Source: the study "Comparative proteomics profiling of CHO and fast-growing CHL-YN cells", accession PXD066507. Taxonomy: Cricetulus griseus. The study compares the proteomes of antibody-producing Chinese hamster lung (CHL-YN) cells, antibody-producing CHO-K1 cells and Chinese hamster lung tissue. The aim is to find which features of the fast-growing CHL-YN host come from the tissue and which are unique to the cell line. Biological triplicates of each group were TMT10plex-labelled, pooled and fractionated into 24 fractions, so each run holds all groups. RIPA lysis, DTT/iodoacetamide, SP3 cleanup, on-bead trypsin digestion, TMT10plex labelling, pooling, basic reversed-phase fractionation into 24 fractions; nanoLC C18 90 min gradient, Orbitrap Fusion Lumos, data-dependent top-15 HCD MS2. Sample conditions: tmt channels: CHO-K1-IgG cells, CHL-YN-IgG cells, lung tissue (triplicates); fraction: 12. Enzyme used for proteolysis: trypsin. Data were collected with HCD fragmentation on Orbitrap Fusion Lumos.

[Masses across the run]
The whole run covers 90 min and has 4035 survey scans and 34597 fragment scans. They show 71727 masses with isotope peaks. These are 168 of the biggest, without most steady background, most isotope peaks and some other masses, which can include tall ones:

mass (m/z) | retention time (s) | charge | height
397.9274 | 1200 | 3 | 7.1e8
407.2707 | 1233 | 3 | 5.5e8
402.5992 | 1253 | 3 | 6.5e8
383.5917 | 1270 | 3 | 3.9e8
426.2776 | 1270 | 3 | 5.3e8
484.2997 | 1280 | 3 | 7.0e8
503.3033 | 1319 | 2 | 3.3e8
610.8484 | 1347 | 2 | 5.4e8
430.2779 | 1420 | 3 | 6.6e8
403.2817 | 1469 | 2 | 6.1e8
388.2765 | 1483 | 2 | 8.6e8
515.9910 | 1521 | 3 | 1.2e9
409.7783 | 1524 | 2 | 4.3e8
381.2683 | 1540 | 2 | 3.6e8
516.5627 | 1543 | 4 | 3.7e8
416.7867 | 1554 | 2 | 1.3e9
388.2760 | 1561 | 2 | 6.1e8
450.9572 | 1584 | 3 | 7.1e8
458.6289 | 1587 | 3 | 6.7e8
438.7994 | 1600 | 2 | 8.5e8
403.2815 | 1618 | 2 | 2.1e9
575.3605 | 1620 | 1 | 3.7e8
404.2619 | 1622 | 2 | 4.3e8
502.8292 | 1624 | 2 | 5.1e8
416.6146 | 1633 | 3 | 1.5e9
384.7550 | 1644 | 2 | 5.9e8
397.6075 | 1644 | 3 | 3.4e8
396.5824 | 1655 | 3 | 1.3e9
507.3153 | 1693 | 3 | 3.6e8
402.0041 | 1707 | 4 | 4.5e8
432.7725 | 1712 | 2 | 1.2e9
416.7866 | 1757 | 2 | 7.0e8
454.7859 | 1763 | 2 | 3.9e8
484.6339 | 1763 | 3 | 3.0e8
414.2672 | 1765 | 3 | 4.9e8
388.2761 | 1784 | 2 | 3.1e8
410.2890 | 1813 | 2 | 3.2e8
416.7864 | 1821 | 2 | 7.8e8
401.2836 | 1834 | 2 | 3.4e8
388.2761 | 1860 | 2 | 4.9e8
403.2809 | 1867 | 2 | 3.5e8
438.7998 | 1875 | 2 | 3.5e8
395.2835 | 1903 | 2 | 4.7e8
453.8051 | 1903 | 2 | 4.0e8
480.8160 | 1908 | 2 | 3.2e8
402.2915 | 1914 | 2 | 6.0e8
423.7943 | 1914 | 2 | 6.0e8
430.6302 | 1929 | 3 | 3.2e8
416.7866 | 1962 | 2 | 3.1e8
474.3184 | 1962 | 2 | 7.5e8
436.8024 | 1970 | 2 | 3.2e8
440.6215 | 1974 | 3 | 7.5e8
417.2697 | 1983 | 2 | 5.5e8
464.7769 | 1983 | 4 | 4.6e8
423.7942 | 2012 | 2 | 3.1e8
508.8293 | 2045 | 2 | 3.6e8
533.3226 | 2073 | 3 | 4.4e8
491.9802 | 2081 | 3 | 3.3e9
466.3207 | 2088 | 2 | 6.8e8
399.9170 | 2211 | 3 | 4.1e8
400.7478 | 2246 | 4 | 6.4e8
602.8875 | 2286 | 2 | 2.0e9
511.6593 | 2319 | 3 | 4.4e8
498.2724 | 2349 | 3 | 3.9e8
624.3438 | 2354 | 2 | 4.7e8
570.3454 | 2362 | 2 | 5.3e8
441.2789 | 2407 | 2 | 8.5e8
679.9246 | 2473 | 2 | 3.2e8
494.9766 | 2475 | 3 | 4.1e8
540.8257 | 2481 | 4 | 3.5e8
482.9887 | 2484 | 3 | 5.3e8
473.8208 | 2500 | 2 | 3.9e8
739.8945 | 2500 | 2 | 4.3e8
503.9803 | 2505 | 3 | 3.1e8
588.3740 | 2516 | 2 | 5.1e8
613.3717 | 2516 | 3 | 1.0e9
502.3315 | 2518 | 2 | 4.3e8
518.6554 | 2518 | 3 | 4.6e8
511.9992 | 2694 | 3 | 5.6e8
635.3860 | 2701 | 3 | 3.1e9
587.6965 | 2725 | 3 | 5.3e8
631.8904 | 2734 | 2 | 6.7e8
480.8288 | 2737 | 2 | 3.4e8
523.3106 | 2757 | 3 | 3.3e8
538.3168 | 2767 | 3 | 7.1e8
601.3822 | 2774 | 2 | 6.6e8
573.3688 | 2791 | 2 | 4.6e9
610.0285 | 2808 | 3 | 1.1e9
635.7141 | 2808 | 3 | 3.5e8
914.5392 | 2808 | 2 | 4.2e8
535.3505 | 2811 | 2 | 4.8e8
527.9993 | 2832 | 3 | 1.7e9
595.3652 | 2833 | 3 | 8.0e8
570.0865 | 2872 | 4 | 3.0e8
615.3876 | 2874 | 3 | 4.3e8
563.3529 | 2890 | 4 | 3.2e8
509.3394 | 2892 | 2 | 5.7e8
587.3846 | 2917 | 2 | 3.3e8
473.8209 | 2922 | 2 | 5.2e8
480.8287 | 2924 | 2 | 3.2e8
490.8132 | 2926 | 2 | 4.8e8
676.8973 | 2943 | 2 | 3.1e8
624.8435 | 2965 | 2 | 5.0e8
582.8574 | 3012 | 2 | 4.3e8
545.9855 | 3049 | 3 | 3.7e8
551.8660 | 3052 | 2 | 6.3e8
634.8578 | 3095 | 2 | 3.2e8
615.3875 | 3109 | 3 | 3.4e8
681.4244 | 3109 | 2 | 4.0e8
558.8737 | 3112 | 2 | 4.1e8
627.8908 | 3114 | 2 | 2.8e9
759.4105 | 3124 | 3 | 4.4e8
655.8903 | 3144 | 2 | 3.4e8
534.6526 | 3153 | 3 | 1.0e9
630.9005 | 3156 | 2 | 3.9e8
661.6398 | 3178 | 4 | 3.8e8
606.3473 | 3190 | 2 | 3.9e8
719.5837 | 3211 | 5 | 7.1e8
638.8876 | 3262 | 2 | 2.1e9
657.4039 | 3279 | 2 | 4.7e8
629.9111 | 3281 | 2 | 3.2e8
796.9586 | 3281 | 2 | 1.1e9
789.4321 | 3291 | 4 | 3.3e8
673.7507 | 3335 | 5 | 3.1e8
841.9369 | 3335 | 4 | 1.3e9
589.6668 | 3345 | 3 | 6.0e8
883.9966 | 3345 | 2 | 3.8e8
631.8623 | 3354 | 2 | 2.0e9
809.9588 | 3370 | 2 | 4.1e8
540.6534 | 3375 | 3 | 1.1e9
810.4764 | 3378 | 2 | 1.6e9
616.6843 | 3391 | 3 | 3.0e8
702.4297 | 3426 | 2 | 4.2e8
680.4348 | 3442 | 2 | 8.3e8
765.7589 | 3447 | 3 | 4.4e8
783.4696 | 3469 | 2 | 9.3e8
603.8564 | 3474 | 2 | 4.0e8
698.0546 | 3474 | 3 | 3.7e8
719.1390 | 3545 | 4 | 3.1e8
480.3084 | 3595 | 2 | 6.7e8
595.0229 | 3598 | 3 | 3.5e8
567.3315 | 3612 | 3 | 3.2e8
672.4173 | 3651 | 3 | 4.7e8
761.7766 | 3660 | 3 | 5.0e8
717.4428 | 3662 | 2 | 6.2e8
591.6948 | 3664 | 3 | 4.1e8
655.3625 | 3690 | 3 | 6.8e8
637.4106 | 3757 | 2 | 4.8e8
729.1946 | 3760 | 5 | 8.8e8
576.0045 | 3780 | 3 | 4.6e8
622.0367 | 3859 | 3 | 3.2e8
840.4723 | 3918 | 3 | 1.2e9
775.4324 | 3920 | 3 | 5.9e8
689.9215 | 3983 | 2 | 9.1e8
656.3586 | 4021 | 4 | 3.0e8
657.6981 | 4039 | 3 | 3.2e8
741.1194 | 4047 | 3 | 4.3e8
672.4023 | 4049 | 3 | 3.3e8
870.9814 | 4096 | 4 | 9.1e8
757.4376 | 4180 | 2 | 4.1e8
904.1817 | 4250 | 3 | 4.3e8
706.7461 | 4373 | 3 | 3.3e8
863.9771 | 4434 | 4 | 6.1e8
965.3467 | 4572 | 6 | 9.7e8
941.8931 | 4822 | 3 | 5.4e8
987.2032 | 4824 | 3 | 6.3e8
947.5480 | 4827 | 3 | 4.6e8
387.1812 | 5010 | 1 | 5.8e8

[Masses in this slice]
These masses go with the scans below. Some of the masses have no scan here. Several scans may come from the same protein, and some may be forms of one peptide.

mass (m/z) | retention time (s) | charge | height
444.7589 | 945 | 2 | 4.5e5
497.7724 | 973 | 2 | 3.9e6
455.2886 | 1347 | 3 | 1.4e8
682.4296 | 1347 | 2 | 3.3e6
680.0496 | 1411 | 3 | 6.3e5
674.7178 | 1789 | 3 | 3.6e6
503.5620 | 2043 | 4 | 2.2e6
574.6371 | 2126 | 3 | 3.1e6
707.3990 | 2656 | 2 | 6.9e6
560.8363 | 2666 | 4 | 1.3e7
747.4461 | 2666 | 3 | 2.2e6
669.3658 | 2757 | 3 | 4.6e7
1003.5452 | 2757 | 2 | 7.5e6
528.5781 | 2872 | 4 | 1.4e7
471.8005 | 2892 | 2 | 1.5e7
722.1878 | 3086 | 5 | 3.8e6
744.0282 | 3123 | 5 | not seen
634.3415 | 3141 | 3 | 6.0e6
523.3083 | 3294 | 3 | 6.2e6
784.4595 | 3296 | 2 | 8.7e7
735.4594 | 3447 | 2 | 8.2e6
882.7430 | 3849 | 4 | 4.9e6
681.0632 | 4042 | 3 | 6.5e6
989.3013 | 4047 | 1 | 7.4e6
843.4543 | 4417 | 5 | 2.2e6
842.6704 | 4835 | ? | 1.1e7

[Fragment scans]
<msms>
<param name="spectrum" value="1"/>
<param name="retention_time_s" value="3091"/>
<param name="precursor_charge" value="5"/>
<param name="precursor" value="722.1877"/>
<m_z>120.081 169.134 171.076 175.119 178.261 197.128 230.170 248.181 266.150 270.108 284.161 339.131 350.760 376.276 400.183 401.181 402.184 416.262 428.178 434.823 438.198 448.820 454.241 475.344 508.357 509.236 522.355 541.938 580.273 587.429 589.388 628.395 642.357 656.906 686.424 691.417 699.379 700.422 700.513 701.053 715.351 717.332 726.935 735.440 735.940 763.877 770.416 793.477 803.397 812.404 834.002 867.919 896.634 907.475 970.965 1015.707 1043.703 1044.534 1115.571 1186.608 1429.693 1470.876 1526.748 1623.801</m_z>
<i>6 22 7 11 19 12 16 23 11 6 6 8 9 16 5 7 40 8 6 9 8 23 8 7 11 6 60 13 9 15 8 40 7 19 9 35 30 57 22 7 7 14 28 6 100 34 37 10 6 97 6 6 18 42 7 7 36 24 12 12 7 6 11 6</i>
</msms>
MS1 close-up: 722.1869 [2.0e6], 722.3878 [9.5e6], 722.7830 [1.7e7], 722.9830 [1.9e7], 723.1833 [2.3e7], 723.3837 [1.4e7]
Putative peptide: (tmt)-K(tmt)IPVFPN(deam)GSAPVSTEPPNEAAHHAGPELQR, 95%
Annotated peaks:
mz,ion
175.12,y1
416.26,y3
642.36,y5
699.38,y6
770.42,y7
907.48,y8
454.24,y8 2+
1044.53,y9
1115.57,y10
1186.61,y11
1429.69,y13
715.35,y13 2+
1526.75,y14
763.88,y14 2+
1623.80,y15
812.40,y15 2+
541.94,y15 3+
970.97,y18 2+
587.43,b1
700.51,b2
350.76,b2 2+
896.63,b4
448.82,b4 2+
1043.70,b5
522.36,b5 2+
628.40,b7 2+
656.91,b8 2+
700.42,b9 2+
1470.88,b10
735.94,b10 2+
834.00,b12 2+
803.40,y15-H2O 2+
867.92,y16-H2O 2+
691.42,b9-H2O 2+
726.94,b10-H2O 2+
1015.71,a5
169.13,internal PV-CO
197.13,internal PV
266.15,internal PVS-H2O
270.11,internal PN(deam)G
284.16,internal PVS
428.18,internal PN(deam)GSA
438.20,internal EPPN
509.24,internal PPNEA
580.27,internal PPNEAA
120.08,immonium F
230.17,tag ion

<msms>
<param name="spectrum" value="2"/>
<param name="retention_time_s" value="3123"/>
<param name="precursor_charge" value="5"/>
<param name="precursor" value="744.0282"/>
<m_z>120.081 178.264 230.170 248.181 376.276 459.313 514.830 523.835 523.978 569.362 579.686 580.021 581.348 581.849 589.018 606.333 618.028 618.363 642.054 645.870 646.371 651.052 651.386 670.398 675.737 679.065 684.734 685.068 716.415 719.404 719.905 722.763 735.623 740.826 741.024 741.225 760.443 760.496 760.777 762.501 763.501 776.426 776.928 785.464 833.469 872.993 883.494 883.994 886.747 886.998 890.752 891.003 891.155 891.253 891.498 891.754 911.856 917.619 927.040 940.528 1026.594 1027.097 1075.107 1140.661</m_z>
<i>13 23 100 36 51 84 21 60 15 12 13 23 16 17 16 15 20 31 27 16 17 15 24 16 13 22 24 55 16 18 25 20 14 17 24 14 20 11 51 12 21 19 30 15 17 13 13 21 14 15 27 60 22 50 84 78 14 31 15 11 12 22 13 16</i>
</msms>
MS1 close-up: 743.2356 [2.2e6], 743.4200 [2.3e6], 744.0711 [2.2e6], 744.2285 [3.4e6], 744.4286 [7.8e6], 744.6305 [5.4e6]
Putative peptide: (tmt)-VTRPNTSPEK(tmt)PVSVTINFEDEPSK(tmt)K(tmt), 99%
Annotated peaks:
mz,ion
376.28,y1
917.62,y4
459.31,y4 2+
523.84,y5 2+
581.35,y6 2+
645.87,y7 2+
719.40,y8 2+
776.43,y9 2+
883.49,y11 2+
606.33,b9 2+
589.02,b12 3+
618.03,b13 3+
651.05,b14 3+
1026.59,b15 2+
684.73,b15 3+
760.44,b17 3+
514.83,y5-H2O 2+
569.36,b3-NH3
120.08,immonium F
230.17,tag ion
581.85,y6 2+ 13C
618.36,b13 3+ 13C
646.37,y7 2+ 13C
651.39,b14 3+ 13C
685.07,b15 3+ 13C
719.91,y8 2+ 13C
760.78,b17 3+ 13C
776.93,y9 2+ 13C
883.99,y11 2+ 13C
1027.10,b15 2+ 13C

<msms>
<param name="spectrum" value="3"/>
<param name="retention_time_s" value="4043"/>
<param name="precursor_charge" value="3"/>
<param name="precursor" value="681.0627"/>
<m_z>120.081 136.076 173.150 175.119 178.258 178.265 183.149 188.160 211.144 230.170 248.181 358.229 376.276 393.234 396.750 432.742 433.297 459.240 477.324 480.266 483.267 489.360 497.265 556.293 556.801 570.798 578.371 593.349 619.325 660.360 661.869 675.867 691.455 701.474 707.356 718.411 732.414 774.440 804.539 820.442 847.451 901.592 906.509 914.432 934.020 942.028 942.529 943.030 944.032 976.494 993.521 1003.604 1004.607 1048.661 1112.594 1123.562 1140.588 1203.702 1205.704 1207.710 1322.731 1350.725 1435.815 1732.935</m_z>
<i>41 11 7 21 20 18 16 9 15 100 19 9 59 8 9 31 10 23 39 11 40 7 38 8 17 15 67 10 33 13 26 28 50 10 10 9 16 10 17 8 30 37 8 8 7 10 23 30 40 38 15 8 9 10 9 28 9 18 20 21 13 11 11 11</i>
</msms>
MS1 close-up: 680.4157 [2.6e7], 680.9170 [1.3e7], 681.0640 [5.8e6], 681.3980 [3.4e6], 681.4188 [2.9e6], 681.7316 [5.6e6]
Putative peptide: (tmt)-YSLRDEFPLLTTK(tmt), 99%
Annotated peaks:
mz,ion
376.28,y1
477.32,y2
578.37,y3
691.46,y4
804.54,y5
901.59,y6
1048.66,y7
393.23,b1
480.27,b2
593.35,b3
432.74,b5 2+
993.52,b6
497.27,b6 2+
1140.59,b7
570.80,b7 2+
619.33,b8 2+
1350.73,b9
675.87,b9 2+
732.41,b10 2+
847.45,b5-NH3
976.49,b6-NH3
1123.56,b7-NH3
1112.59,a7
1322.73,a9
183.15,internal PL-CO
211.14,internal PL
120.08,immonium F
136.08,immonium Y
230.17,tag ion

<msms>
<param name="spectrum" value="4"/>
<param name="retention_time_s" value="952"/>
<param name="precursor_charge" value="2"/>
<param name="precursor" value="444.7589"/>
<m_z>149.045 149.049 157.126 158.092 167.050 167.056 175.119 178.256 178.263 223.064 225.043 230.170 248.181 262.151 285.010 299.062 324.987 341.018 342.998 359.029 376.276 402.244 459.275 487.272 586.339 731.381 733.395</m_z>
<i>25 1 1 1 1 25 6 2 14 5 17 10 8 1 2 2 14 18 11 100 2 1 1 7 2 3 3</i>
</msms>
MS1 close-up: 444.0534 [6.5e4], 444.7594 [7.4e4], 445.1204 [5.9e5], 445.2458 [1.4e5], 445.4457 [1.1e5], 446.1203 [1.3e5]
Putative peptide: (tmt)-AGEVAGR, 45%
Annotated peaks:
mz,ion
175.12,y1
402.24,y4
487.27,b3
586.34,b4
158.09,y1-NH3
459.28,a3
230.17,tag ion

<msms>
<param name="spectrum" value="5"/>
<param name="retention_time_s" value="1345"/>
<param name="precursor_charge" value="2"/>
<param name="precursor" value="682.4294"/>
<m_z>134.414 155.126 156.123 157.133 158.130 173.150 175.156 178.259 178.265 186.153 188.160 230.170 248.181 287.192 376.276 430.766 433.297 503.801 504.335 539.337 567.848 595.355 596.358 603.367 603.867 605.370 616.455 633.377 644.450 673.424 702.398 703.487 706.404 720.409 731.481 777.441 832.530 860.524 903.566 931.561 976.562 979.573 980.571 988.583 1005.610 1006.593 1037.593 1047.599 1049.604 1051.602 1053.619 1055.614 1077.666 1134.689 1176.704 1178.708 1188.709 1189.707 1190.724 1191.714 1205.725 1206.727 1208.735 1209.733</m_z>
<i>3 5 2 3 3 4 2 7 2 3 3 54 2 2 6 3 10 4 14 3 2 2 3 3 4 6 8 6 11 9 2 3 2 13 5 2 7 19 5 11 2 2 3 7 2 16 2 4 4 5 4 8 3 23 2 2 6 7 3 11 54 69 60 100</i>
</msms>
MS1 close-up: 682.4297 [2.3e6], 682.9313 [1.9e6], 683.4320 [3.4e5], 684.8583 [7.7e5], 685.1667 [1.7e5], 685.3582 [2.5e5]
Putative peptide: (tmt)-GK(tmt)SEAGK(tmt), 99%
Annotated peaks:
mz,ion
376.28,y1
433.30,y2
504.34,y3
633.38,y4
720.41,y5
1077.67,y6
539.34,y6 2+
287.19,b1
644.45,b2
731.48,b3
860.52,b4
430.77,b4 2+
931.56,b5
988.58,b6
702.40,y5-H2O
616.46,a2
703.49,a3
832.53,a4
903.57,a5
673.42,precursor-H2O 2+
230.17,tag ion

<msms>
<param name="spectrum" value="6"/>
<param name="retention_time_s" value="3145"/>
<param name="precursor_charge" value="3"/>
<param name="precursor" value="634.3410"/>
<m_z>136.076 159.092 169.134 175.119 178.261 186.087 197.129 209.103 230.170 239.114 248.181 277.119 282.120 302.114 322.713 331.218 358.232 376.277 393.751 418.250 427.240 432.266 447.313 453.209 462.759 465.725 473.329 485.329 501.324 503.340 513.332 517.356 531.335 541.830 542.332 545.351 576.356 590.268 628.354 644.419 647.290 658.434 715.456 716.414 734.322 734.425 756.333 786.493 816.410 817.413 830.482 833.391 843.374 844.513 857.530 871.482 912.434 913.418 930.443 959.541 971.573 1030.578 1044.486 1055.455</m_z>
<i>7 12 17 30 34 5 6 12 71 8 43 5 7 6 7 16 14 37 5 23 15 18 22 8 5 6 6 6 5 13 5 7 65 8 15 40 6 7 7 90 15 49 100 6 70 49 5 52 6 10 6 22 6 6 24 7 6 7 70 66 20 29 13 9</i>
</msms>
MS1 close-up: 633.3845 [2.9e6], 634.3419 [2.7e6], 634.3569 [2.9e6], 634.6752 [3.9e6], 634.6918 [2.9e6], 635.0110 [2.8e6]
Putative peptide: (tmt)-TSILAAANPVSGHYDR, 99%
Annotated peaks:
mz,ion
175.12,y1
453.21,y3
590.27,y4
647.29,y5
734.32,y6
833.39,y7
930.44,y8
465.73,y8 2+
1044.49,y9
331.22,b1
418.25,b2
531.34,b3
644.42,b4
715.46,b5
786.49,b6
857.53,b7
971.57,b8
912.43,y8-H2O
913.42,y8-NH3
503.34,a3
169.13,internal PV-CO
186.09,internal AN
197.13,internal PV
282.12,internal SGH
136.08,immonium Y
230.17,tag ion

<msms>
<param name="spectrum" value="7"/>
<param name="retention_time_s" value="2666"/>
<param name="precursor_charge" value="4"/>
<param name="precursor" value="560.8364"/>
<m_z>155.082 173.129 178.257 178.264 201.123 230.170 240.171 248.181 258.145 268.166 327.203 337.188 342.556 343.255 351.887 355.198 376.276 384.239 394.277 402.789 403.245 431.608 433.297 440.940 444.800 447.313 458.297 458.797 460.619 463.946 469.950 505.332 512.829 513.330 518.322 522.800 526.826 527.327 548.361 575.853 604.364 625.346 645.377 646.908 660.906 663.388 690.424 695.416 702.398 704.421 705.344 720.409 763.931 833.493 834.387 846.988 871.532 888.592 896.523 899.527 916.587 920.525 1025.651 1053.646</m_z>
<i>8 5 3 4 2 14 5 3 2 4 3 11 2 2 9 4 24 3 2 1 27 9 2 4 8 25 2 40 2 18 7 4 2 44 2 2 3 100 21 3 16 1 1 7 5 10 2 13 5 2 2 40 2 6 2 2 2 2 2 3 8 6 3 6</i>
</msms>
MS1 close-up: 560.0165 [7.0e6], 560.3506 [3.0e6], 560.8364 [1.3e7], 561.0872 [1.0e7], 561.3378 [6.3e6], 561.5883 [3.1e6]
Putative peptide: (tmt)-IK(tmt)SEHPGLSIGDTAK(tmt), 99%
Annotated peaks:
mz,ion
376.28,y1
447.31,y2
548.36,y3
663.39,y4
720.41,y5
833.49,y6
920.53,y7
343.26,b1
394.28,b3 2+
916.59,b4
458.80,b4 2+
1053.65,b5
527.33,b5 2+
351.89,b5 3+
575.85,b6 2+
384.24,b6 3+
604.36,b7 2+
403.25,b7 3+
660.91,b8 2+
440.94,b8 3+
704.42,b9 2+
469.95,b9 3+
846.99,b12 2+
645.38,y4-H2O
702.40,y5-H2O
518.32,b5-H2O 2+
695.42,b9-H2O 2+
888.59,a4
1025.65,a5
155.08,internal PG
173.13,internal LS-CO
201.12,internal LS
258.15,internal GLS
268.17,internal PGL
355.20,internal PGLS
230.17,tag ion

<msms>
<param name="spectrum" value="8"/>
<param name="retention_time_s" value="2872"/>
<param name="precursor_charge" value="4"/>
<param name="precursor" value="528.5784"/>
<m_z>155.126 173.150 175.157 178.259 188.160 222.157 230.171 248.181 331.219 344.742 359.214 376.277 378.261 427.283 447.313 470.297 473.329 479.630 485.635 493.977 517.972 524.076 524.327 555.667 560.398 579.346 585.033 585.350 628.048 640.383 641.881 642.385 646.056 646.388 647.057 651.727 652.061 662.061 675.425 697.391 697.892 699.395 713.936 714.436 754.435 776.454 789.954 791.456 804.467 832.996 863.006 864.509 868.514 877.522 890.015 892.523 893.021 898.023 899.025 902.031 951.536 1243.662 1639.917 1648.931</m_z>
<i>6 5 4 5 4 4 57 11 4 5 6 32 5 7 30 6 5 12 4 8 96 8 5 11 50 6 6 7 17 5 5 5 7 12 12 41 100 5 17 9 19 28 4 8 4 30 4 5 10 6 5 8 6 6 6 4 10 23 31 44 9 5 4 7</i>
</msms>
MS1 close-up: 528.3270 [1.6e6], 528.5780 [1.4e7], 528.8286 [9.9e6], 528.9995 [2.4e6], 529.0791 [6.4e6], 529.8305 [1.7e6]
Putative peptide: (tmt)-EK(tmt)SK(tmt)FEDLAK(tmt), 99%
Annotated peaks:
mz,ion
376.28,y1
447.31,y2
560.40,y3
675.43,y4
804.47,y5
951.54,y6
585.03,y9 3+
359.21,b1
479.63,b6 3+
776.45,b7 2+
517.97,b7 3+
833.00,b8 2+
555.67,b8 3+
868.51,b9 2+
579.35,b9 3+
646.39,y7-NH3 2+
331.22,a1
524.08,precursor-H2O 4+
524.33,precursor-NH3 4+
230.17,tag ion

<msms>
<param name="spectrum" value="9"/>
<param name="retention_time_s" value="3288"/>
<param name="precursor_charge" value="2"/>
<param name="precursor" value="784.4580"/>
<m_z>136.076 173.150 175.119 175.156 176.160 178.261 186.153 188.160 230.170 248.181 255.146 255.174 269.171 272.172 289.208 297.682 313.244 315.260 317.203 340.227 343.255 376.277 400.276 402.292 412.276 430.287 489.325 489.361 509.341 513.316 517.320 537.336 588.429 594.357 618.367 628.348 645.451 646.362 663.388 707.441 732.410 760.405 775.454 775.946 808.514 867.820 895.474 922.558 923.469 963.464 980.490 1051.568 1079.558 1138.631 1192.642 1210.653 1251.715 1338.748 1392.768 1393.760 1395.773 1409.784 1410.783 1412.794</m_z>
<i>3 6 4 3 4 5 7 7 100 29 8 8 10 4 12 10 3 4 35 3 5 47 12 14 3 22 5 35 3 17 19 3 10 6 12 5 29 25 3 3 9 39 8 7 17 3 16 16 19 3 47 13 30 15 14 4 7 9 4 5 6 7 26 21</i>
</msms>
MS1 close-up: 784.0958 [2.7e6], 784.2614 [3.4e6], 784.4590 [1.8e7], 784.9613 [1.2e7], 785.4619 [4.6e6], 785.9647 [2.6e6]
Putative peptide: (tmt)-SLSENYGVLK(tmt), 99%
Annotated peaks:
mz,ion
376.28,y1
489.36,y2
588.43,y3
645.45,y4
808.51,y5
922.56,y6
1138.63,y8
1251.72,y9
317.20,b1
430.29,b2
517.32,b3
646.36,b4
760.41,b5
923.47,b6
980.49,b7
1079.56,b8
1192.64,b9
412.28,b2-H2O
628.35,b4-H2O
963.46,b7-NH3
289.21,a1
402.29,a2
489.33,a3
618.37,a4
732.41,a5
895.47,a6
1051.57,a8
775.45,precursor-H2O 2+
775.95,precursor-NH3 2+
136.08,immonium Y
230.17,tag ion

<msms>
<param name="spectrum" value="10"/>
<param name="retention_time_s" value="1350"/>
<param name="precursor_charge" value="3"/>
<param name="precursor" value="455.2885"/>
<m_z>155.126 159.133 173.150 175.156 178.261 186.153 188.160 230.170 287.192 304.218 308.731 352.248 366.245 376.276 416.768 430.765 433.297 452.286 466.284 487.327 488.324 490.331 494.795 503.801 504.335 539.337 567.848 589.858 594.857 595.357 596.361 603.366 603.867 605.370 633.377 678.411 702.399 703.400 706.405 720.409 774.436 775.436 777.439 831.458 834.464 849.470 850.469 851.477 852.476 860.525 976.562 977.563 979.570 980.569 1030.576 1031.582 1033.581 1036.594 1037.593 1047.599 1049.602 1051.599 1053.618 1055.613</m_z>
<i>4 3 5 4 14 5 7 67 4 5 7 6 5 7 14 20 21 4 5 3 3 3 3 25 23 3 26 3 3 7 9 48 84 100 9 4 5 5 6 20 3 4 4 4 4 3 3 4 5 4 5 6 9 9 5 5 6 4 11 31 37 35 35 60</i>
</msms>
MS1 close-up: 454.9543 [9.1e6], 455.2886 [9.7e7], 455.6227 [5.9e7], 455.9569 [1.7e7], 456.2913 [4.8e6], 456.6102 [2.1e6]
Same neutral mass as scan 5, at another charge and at about the same time. Shared peaks include scan 5's b4, b4 2+, y1, y2, y3, y4, y5 and y6 2+.
Putative peptide: (tmt)-GK(tmt)SEAGK(tmt), 90%
Annotated peaks:
mz,ion
376.28,y1
433.30,y2
504.34,y3
633.38,y4
720.41,y5
539.34,y6 2+
287.19,b1
366.25,b3 2+
860.53,b4
430.77,b4 2+
466.28,b5 2+
494.80,b6 2+
702.40,y5-H2O
230.17,tag ion

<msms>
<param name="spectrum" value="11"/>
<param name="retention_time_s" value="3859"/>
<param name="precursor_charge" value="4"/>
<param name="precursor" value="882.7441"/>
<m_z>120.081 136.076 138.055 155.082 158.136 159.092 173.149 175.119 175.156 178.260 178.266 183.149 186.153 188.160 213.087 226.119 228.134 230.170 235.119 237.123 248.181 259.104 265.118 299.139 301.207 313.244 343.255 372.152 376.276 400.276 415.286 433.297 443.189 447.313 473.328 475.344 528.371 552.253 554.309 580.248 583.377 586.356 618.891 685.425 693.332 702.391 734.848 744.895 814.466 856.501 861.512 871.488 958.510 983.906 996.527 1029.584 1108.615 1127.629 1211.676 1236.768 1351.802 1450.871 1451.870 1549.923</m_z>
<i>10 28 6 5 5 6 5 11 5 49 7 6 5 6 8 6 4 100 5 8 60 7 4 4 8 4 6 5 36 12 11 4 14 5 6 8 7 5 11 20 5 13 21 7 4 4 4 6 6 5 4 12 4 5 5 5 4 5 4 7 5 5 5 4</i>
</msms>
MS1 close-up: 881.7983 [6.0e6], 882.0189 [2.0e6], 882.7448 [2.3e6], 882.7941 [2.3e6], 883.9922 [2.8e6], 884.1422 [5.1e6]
Putative peptide: (ac)-ASGNAHIGK(tmt)PAPDFTATAVVDGAFK(tmt)EVK(tmt), 90%
Annotated peaks:
mz,ion
376.28,y1
475.34,y2
1236.77,y7
618.89,y7 2+
1351.80,y8
1450.87,y9
1549.92,y10
861.51,y12 2+
372.15,b4
443.19,b5
580.25,b6
693.33,b7
554.31,b9 2+
552.25,a6
259.10,internal SGN
528.37,internal IGK(tmt)
583.38,internal GK(tmt)PA
120.08,immonium F
230.17,tag ion
1451.87,y9 13C

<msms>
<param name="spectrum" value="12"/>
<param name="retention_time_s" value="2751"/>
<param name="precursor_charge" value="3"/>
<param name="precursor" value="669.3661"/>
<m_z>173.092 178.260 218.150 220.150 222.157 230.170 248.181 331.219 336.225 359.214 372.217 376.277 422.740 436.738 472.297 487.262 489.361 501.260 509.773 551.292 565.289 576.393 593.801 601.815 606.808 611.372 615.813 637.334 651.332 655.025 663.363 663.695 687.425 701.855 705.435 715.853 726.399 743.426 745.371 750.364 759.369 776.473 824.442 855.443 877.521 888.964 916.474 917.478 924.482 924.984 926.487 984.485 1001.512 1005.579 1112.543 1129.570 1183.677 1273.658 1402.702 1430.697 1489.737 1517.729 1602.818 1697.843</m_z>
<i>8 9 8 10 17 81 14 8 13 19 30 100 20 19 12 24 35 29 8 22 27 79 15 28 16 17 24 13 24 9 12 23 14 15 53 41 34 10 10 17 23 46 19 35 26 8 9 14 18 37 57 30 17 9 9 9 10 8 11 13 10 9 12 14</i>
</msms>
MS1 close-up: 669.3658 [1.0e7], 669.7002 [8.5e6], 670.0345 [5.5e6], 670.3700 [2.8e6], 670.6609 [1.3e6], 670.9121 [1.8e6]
Putative peptide: (tmt)-ELRDEEQTAESIK(tmt), 99%
Annotated peaks:
mz,ion
376.28,y1
489.36,y2
576.39,y3
705.44,y4
776.47,y5
877.52,y6
1005.58,y7
824.44,y12 2+
359.21,b1
472.30,b2
743.43,b4
372.22,b4 2+
436.74,b5 2+
1001.51,b6
501.26,b6 2+
1129.57,b7
565.29,b7 2+
615.81,b8 2+
651.33,b9 2+
1430.70,b10
715.85,b10 2+
1517.73,b11
759.37,b11 2+
687.43,y4-H2O
611.37,b3-NH3
726.40,b4-NH3
855.44,b5-NH3
984.49,b6-NH3
1112.54,b7-NH3
606.81,b8-H2O 2+
750.36,b11-H2O 2+
331.22,a1
1402.70,a10
1489.74,a11
663.36,precursor-H2O 3+
663.70,precursor-NH3 3+
173.09,internal TA
230.17,tag ion

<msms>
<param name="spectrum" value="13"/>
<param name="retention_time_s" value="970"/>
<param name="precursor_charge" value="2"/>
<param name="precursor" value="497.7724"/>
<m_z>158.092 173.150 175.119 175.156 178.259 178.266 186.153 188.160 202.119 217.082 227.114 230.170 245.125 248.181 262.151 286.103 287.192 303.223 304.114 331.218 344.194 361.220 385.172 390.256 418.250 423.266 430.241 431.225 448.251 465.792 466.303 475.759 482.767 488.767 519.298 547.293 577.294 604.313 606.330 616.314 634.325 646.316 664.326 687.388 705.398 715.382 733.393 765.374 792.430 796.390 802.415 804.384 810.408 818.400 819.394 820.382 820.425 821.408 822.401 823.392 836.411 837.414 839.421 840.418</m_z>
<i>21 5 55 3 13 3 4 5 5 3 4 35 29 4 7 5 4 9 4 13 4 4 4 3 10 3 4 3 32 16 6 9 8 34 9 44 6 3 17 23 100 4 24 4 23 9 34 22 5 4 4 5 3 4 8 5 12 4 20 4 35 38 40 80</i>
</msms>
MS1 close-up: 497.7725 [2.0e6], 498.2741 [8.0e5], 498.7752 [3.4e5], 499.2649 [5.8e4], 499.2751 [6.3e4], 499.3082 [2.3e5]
Putative peptide: (tmt)-TSESVSR, 99%
Annotated peaks:
mz,ion
175.12,y1
262.15,y2
361.22,y3
448.25,y4
577.29,y5
664.33,y6
331.22,b1
418.25,b2
547.29,b3
634.33,b4
733.39,b5
820.43,b6
158.09,y1-NH3
245.13,y2-NH3
344.19,y3-NH3
430.24,y4-H2O
431.23,y4-NH3
646.32,y6-H2O
616.31,b4-H2O
715.38,b5-H2O
802.42,b6-H2O
303.22,a1
390.26,a2
519.30,a3
606.33,a4
705.40,a5
792.43,a6
488.77,precursor-H2O 2+
217.08,internal SE
286.10,internal SES-H2O
304.11,internal SES
230.17,tag ion

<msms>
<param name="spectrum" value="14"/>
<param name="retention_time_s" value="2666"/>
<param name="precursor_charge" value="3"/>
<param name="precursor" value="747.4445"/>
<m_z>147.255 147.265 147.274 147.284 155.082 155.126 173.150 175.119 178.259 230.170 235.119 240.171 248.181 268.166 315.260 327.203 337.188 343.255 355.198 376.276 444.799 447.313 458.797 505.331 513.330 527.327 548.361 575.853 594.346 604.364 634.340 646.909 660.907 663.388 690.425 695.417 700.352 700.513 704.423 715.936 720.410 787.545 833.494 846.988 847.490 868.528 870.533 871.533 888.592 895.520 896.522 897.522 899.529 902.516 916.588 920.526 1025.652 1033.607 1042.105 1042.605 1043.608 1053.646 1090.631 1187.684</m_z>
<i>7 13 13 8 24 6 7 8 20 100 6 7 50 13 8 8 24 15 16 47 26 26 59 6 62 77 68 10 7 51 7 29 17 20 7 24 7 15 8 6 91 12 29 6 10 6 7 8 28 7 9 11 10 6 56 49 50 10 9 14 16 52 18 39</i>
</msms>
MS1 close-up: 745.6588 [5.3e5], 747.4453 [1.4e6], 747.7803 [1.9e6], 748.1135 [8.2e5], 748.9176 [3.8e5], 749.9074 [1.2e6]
Same neutral mass as scan 7, in a different charge state and at about the same time. Recurring here: scan 7's b12 2+, y1, y2, y3, y4, y5, y6 and y7.
Putative peptide: (tmt)-IK(tmt)SEHPGLSIGDTAK(tmt), 99%
Annotated peaks:
mz,ion
376.28,y1
447.31,y2
548.36,y3
663.39,y4
720.41,y5
833.49,y6
920.53,y7
1033.61,y8
1090.63,y9
1187.68,y10
594.35,y10 2+
343.26,b1
700.51,b2
787.55,b3
916.59,b4
458.80,b4 2+
1053.65,b5
527.33,b5 2+
575.85,b6 2+
604.36,b7 2+
660.91,b8 2+
704.42,b9 2+
846.99,b12 2+
902.52,y7-H2O
695.42,b9-H2O 2+
315.26,a1
888.59,a4
1025.65,a5
155.08,internal PG
235.12,internal HP
268.17,internal PGL
355.20,internal PGLS
230.17,tag ion
847.49,b12 2+ 13C

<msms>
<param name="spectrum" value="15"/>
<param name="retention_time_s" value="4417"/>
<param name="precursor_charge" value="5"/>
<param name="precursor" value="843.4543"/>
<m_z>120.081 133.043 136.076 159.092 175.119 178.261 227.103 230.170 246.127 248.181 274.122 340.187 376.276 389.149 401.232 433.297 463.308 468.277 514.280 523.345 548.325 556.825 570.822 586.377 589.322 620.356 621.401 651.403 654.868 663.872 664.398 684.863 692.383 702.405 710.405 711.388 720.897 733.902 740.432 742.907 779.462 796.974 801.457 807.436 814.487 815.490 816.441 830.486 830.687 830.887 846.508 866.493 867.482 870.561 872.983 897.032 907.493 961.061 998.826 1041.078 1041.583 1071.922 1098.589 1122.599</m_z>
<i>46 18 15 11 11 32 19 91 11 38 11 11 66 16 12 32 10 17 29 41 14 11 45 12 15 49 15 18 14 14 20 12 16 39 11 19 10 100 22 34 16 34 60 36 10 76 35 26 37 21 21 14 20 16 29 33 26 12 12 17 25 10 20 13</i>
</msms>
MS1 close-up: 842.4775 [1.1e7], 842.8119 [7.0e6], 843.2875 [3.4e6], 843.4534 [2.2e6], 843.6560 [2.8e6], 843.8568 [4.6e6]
Putative peptide: (tmt)-THPVHPELVSGTFLC(cam)LDC(cam)QTVIK(tmt)DVEQQFK(tmt), 99%
Annotated peaks:
mz,ion
376.28,y1
523.35,y2
651.40,y3
779.46,y4
1122.60,y7
740.43,y8 2+
796.97,y9 2+
846.51,y10 2+
897.03,y11 2+
961.06,y12 2+
1041.08,y13 2+
1098.59,y14 2+
468.28,b2
664.40,b4
801.46,b5
401.23,b5 2+
514.28,b7 2+
570.82,b8 2+
620.36,b9 2+
663.87,b10 2+
692.38,b11 2+
742.91,b12 2+
816.44,b13 2+
872.98,b14 2+
654.87,b10-H2O 2+
733.90,b12-H2O 2+
807.44,b13-H2O 2+
227.10,internal PE
246.13,internal LC(cam)-CO
274.12,internal LC(cam)
340.19,internal PEL
389.15,internal C(cam)LD
586.38,internal IK(tmt)D
120.08,immonium F
133.04,immonium C(cam)
230.17,tag ion
1041.58,y13 2+ 13C

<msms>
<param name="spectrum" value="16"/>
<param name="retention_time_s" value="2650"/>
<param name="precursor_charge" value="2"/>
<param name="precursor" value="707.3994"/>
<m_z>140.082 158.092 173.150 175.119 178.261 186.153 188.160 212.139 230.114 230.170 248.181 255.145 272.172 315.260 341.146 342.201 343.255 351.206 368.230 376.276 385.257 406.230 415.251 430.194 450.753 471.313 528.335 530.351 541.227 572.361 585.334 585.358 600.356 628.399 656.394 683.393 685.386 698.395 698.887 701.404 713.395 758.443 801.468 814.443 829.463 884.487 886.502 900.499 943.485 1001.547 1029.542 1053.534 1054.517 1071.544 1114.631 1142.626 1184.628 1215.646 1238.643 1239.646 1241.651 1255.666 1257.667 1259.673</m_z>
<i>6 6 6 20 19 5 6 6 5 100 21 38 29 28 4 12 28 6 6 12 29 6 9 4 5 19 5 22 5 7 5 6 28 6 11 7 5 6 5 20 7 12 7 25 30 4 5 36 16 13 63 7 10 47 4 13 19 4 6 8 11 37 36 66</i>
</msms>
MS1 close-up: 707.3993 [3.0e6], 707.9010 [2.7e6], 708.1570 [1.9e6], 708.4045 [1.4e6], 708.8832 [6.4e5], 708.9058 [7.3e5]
Putative peptide: (tmt)-IQETQAELPR, 99%
Annotated peaks:
mz,ion
175.12,y1
272.17,y2
385.26,y3
585.33,y5
713.40,y6
814.44,y7
943.49,y8
1071.54,y9
343.26,b1
471.31,b2
600.36,b3
701.40,b4
829.46,b5
900.50,b6
1029.54,b7
1142.63,b8
158.09,y1-NH3
255.15,y2-NH3
368.23,y3-NH3
1053.53,y9-H2O
1054.52,y9-NH3
683.39,b4-H2O
315.26,a1
572.36,a3
801.47,a5
1001.55,a7
1114.63,a8
698.40,precursor-H2O 2+
698.89,precursor-NH3 2+
230.11,internal TQ
430.19,internal ETQA
230.17,tag ion

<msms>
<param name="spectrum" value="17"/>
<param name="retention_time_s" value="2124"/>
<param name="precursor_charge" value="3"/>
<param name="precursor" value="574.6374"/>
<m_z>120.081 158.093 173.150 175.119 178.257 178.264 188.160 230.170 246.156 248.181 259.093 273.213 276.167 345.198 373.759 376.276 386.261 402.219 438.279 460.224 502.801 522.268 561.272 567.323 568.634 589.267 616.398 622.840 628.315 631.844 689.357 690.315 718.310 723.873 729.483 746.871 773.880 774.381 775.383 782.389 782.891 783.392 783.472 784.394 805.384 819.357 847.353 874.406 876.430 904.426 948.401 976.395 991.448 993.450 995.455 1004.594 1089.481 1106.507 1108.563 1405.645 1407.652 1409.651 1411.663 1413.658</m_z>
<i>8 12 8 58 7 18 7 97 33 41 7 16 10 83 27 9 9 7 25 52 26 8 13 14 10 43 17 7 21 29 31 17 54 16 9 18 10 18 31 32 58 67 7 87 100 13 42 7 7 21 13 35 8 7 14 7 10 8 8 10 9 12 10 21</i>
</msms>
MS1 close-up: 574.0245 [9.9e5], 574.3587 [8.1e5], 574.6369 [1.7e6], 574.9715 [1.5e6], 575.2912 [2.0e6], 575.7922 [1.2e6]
Putative peptide: (tmt)-DDEEEELK(tmt)TR, 99%
Annotated peaks:
mz,ion
175.12,y1
276.17,y2
373.76,y4 2+
438.28,y5 2+
1004.59,y6
502.80,y6 2+
567.32,y7 2+
631.84,y8 2+
689.36,y9 2+
345.20,b1
460.22,b2
589.27,b3
718.31,b4
847.35,b5
976.40,b6
1089.48,b7
723.87,b8 2+
158.09,y1-NH3
616.40,y3-NH3
729.48,y4-NH3
622.84,y8-H2O 2+
561.27,a3
690.32,a4
819.36,a5
948.40,a6
568.63,precursor-H2O 3+
259.09,internal EE
230.17,tag ion

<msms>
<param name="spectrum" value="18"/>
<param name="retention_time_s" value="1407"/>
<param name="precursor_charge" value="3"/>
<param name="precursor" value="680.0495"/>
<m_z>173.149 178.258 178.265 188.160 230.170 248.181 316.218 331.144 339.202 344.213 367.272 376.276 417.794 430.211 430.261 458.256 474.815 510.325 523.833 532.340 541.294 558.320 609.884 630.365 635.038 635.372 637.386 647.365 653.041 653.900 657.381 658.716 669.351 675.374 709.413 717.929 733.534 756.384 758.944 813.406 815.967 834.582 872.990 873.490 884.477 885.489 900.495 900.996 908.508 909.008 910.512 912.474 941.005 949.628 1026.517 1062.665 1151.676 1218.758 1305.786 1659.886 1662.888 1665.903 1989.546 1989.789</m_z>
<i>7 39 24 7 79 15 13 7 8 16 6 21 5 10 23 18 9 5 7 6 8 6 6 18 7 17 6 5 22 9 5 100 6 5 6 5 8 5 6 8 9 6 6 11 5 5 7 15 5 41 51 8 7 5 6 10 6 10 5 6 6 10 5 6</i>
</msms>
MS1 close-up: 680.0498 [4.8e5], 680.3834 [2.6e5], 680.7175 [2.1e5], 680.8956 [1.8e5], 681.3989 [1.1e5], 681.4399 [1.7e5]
Putative peptide: (tmt)-NNM(ox)QSGVNNTK(tmt)K(tmt), 99%
Annotated peaks:
mz,ion
376.28,y1
733.53,y2
367.27,y2 2+
834.58,y3
417.79,y3 2+
474.82,y4 2+
1062.67,y5
1218.76,y7
609.88,y7 2+
1305.79,y8
344.21,b1
458.26,b2
541.29,b3-CH4SO
669.35,b4-CH4SO
756.38,b5-CH4SO
813.41,b6-CH4SO
912.47,b7-CH4SO
1026.52,b8-CH4SO
316.22,a1
430.26,a2
658.72,precursor-CH4SO 3+
230.17,tag ion

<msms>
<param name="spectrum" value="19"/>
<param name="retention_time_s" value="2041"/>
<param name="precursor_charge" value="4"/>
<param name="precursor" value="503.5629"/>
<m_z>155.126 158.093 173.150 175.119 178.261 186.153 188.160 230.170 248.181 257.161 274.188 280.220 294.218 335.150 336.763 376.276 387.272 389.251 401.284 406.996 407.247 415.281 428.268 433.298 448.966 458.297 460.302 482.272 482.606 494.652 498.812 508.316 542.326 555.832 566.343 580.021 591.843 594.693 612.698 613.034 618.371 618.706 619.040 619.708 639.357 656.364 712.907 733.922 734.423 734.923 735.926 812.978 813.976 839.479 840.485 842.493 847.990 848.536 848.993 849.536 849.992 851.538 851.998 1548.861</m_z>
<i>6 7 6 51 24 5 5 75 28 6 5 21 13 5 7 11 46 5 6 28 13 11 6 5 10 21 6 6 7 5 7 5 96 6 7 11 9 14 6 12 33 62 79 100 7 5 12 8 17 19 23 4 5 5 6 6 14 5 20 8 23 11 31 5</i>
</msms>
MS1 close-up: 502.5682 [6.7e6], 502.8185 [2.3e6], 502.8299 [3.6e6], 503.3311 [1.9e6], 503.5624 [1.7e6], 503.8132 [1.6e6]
Putative peptide: (tmt)-K(tmt)IEGEK(tmt)HDIVR, 99%
Annotated peaks:
mz,ion
175.12,y1
274.19,y2
387.27,y3
639.36,y5
498.81,y6 2+
591.84,y8 2+
656.36,y9 2+
712.91,y10 2+
294.22,b1 2+
415.28,b3 2+
508.32,b5 2+
458.30,b6 3+
812.98,b8 2+
542.33,b8 3+
580.02,b9 3+
158.09,y1-NH3
257.16,y2-NH3
230.17,tag ion

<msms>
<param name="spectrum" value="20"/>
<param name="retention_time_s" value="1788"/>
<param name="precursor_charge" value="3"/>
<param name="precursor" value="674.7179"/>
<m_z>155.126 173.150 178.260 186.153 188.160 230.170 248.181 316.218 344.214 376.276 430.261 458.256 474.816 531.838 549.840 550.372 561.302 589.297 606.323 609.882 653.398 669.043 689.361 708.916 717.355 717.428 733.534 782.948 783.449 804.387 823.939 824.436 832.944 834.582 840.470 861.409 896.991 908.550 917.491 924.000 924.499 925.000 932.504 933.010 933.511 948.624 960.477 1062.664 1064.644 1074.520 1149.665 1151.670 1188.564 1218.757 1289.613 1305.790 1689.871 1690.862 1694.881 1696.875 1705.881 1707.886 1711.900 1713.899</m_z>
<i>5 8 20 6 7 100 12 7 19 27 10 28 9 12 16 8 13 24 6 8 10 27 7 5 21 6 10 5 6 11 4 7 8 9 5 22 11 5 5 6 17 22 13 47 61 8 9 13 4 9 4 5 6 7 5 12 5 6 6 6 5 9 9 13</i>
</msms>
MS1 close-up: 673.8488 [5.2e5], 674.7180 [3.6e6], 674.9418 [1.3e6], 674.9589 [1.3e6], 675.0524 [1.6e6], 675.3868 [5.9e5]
Against scan 18, this peptide measures about 15.99 Da lighter. The peaks in common include that scan's y1, y2, y3, y4 2+, y5, y7, y7 2+ and y8.
Putative peptide: (tmt)-NNMQSGVNNTK(tmt)K(tmt), 99%
Annotated peaks:
mz,ion
376.28,y1
733.53,y2
834.58,y3
948.62,y4
474.82,y4 2+
1062.66,y5
531.84,y5 2+
1218.76,y7
609.88,y7 2+
1305.79,y8
653.40,y8 2+
717.43,y9 2+
782.95,y10 2+
344.21,b1
458.26,b2
589.30,b3
717.36,b4
804.39,b5
861.41,b6
960.48,b7
1074.52,b8
1188.56,b9
1289.61,b10
823.94,b11 2+
708.92,y9-NH3 2+
316.22,a1
430.26,a2
561.30,a3
689.36,a4
669.04,precursor-NH3 3+
230.17,tag ion
783.45,y10 2+ 13C
824.44,b11 2+ 13C

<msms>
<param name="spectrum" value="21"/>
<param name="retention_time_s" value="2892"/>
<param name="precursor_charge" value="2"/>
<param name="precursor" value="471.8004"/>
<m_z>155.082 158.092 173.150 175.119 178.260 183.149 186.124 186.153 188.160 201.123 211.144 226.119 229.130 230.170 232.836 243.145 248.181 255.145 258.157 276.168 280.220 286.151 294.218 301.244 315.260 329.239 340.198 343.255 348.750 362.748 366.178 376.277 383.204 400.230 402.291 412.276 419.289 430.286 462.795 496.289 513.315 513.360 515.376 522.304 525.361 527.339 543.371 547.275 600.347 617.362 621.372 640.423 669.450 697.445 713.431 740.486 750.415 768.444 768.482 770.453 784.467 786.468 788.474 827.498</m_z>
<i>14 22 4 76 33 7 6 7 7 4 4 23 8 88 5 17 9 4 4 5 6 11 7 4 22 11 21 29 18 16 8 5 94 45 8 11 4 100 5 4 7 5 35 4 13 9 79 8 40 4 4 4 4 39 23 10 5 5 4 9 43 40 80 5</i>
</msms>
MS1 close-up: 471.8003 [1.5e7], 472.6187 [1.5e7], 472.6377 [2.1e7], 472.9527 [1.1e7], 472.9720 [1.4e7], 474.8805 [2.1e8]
Putative peptide: (tmt)-LSIPGAR, 99%
Annotated peaks:
mz,ion
175.12,y1
400.23,y4
513.32,y5
600.35,y6
343.26,b1
430.29,b2
543.37,b3
640.42,b4
697.45,b5
768.48,b6
158.09,y1-NH3
229.13,y2-NH3
286.15,y3-NH3
383.20,y4-NH3
496.29,y5-NH3
412.28,b2-H2O
525.36,b3-H2O
315.26,a1
402.29,a2
515.38,a3
669.45,a5
740.49,a6
462.80,precursor-H2O 2+
155.08,internal PG
183.15,internal IP-CO
201.12,internal SI
211.14,internal IP
226.12,internal PGA
230.17,tag ion

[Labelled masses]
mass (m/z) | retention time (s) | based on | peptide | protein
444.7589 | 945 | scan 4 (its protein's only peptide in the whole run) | (tmt)-AGEVAGR (only a guess) | Chondroitin sulfate proteoglycan 4 isoform X2 (A0A9J7GPX5), if the peptide is right (rests on one peptide)
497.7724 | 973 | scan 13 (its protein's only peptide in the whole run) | (tmt)-TSESVSR | Cytoskeleton-associated protein 2 (G3HHJ3) (rests on one peptide)
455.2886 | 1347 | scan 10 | (tmt)-GK(tmt)SEAGK(tmt) | Hmgb2
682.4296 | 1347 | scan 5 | (tmt)-GK(tmt)SEAGK(tmt) | Hmgb2
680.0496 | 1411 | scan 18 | (tmt)-NNM(ox)QSGVNNTK(tmt)K(tmt) | Ndufs4
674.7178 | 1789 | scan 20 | (tmt)-NNMQSGVNNTK(tmt)K(tmt) | Ndufs4
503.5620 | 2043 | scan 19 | (tmt)-K(tmt)IEGEK(tmt)HDIVR | Ctnnbl1
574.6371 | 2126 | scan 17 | (tmt)-DDEEEELK(tmt)TR | Ctnnbl1
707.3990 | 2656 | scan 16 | (tmt)-IQETQAELPR | Mcm6
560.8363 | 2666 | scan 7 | (tmt)-IK(tmt)SEHPGLSIGDTAK(tmt) | Hmgb2
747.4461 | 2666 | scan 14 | (tmt)-IK(tmt)SEHPGLSIGDTAK(tmt) | Hmgb2
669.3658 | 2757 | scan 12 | (tmt)-ELRDEEQTAESIK(tmt) | Mcm6
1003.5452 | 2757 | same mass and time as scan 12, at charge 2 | (tmt)-ELRDEEQTAESIK(tmt) | Mcm6
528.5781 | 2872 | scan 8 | (tmt)-EK(tmt)SK(tmt)FEDLAK(tmt) | Hmgb2
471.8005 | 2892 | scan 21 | (tmt)-LSIPGAR | Mcm6
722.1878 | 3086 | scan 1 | (tmt)-K(tmt)IPVFPN(deam)GSAPVSTEPPNEAAHHAGPELQR | Slc4a7
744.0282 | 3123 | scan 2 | (tmt)-VTRPNTSPEK(tmt)PVSVTINFEDEPSK(tmt)K(tmt) | Slc4a7
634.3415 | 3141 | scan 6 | (tmt)-TSILAAANPVSGHYDR | Mcm6
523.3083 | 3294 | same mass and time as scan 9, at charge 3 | (tmt)-SLSENYGVLK(tmt) | PRDX2
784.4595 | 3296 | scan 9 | (tmt)-SLSENYGVLK(tmt) | PRDX2
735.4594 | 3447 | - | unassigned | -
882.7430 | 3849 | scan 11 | (ac)-ASGNAHIGK(tmt)PAPDFTATAVVDGAFK(tmt)EVK(tmt) | PRDX2
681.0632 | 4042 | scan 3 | (tmt)-YSLRDEFPLLTTK(tmt) | Tyms
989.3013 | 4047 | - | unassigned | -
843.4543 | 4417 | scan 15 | (tmt)-THPVHPELVSGTFLC(cam)LDC(cam)QTVIK(tmt)DVEQQFK(tmt) | Mcm6
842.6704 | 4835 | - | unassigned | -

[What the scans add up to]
- Scans 1 and 2: 2 peptides of Anion exchange protein (Slc4a7, A0A9J7F1C7). These scans cover residues 561-590 and 1224-1248 of its 1256 residues.
- Scans 5, 7, 8, 10 and 14: 3 peptides of High mobility group protein B2 (Hmgb2, A0A8C2QD03). These scans cover residues 56-65, 113-127 and 166-172 of its 210 residues.
- Scans 6, 12, 15, 16 and 21: 5 peptides of DNA replication licensing factor MCM6 (Mcm6, A0A8C2MPK3). These scans cover residues 144-173, 208-217, 257-263, 314-326 and 497-512 of its 821 residues.
- Scans 9 and 11: 2 peptides of Peroxiredoxin-2 (PRDX2, Q8K3U7). These scans cover residues 2-29 and 110-119 of its 198 residues.
- Scans 17 and 19: 2 peptides of Beta-catenin-like protein 1 (Ctnnbl1, G3GXY1). These scans cover residues 20-29 and 458-468 of its 563 residues.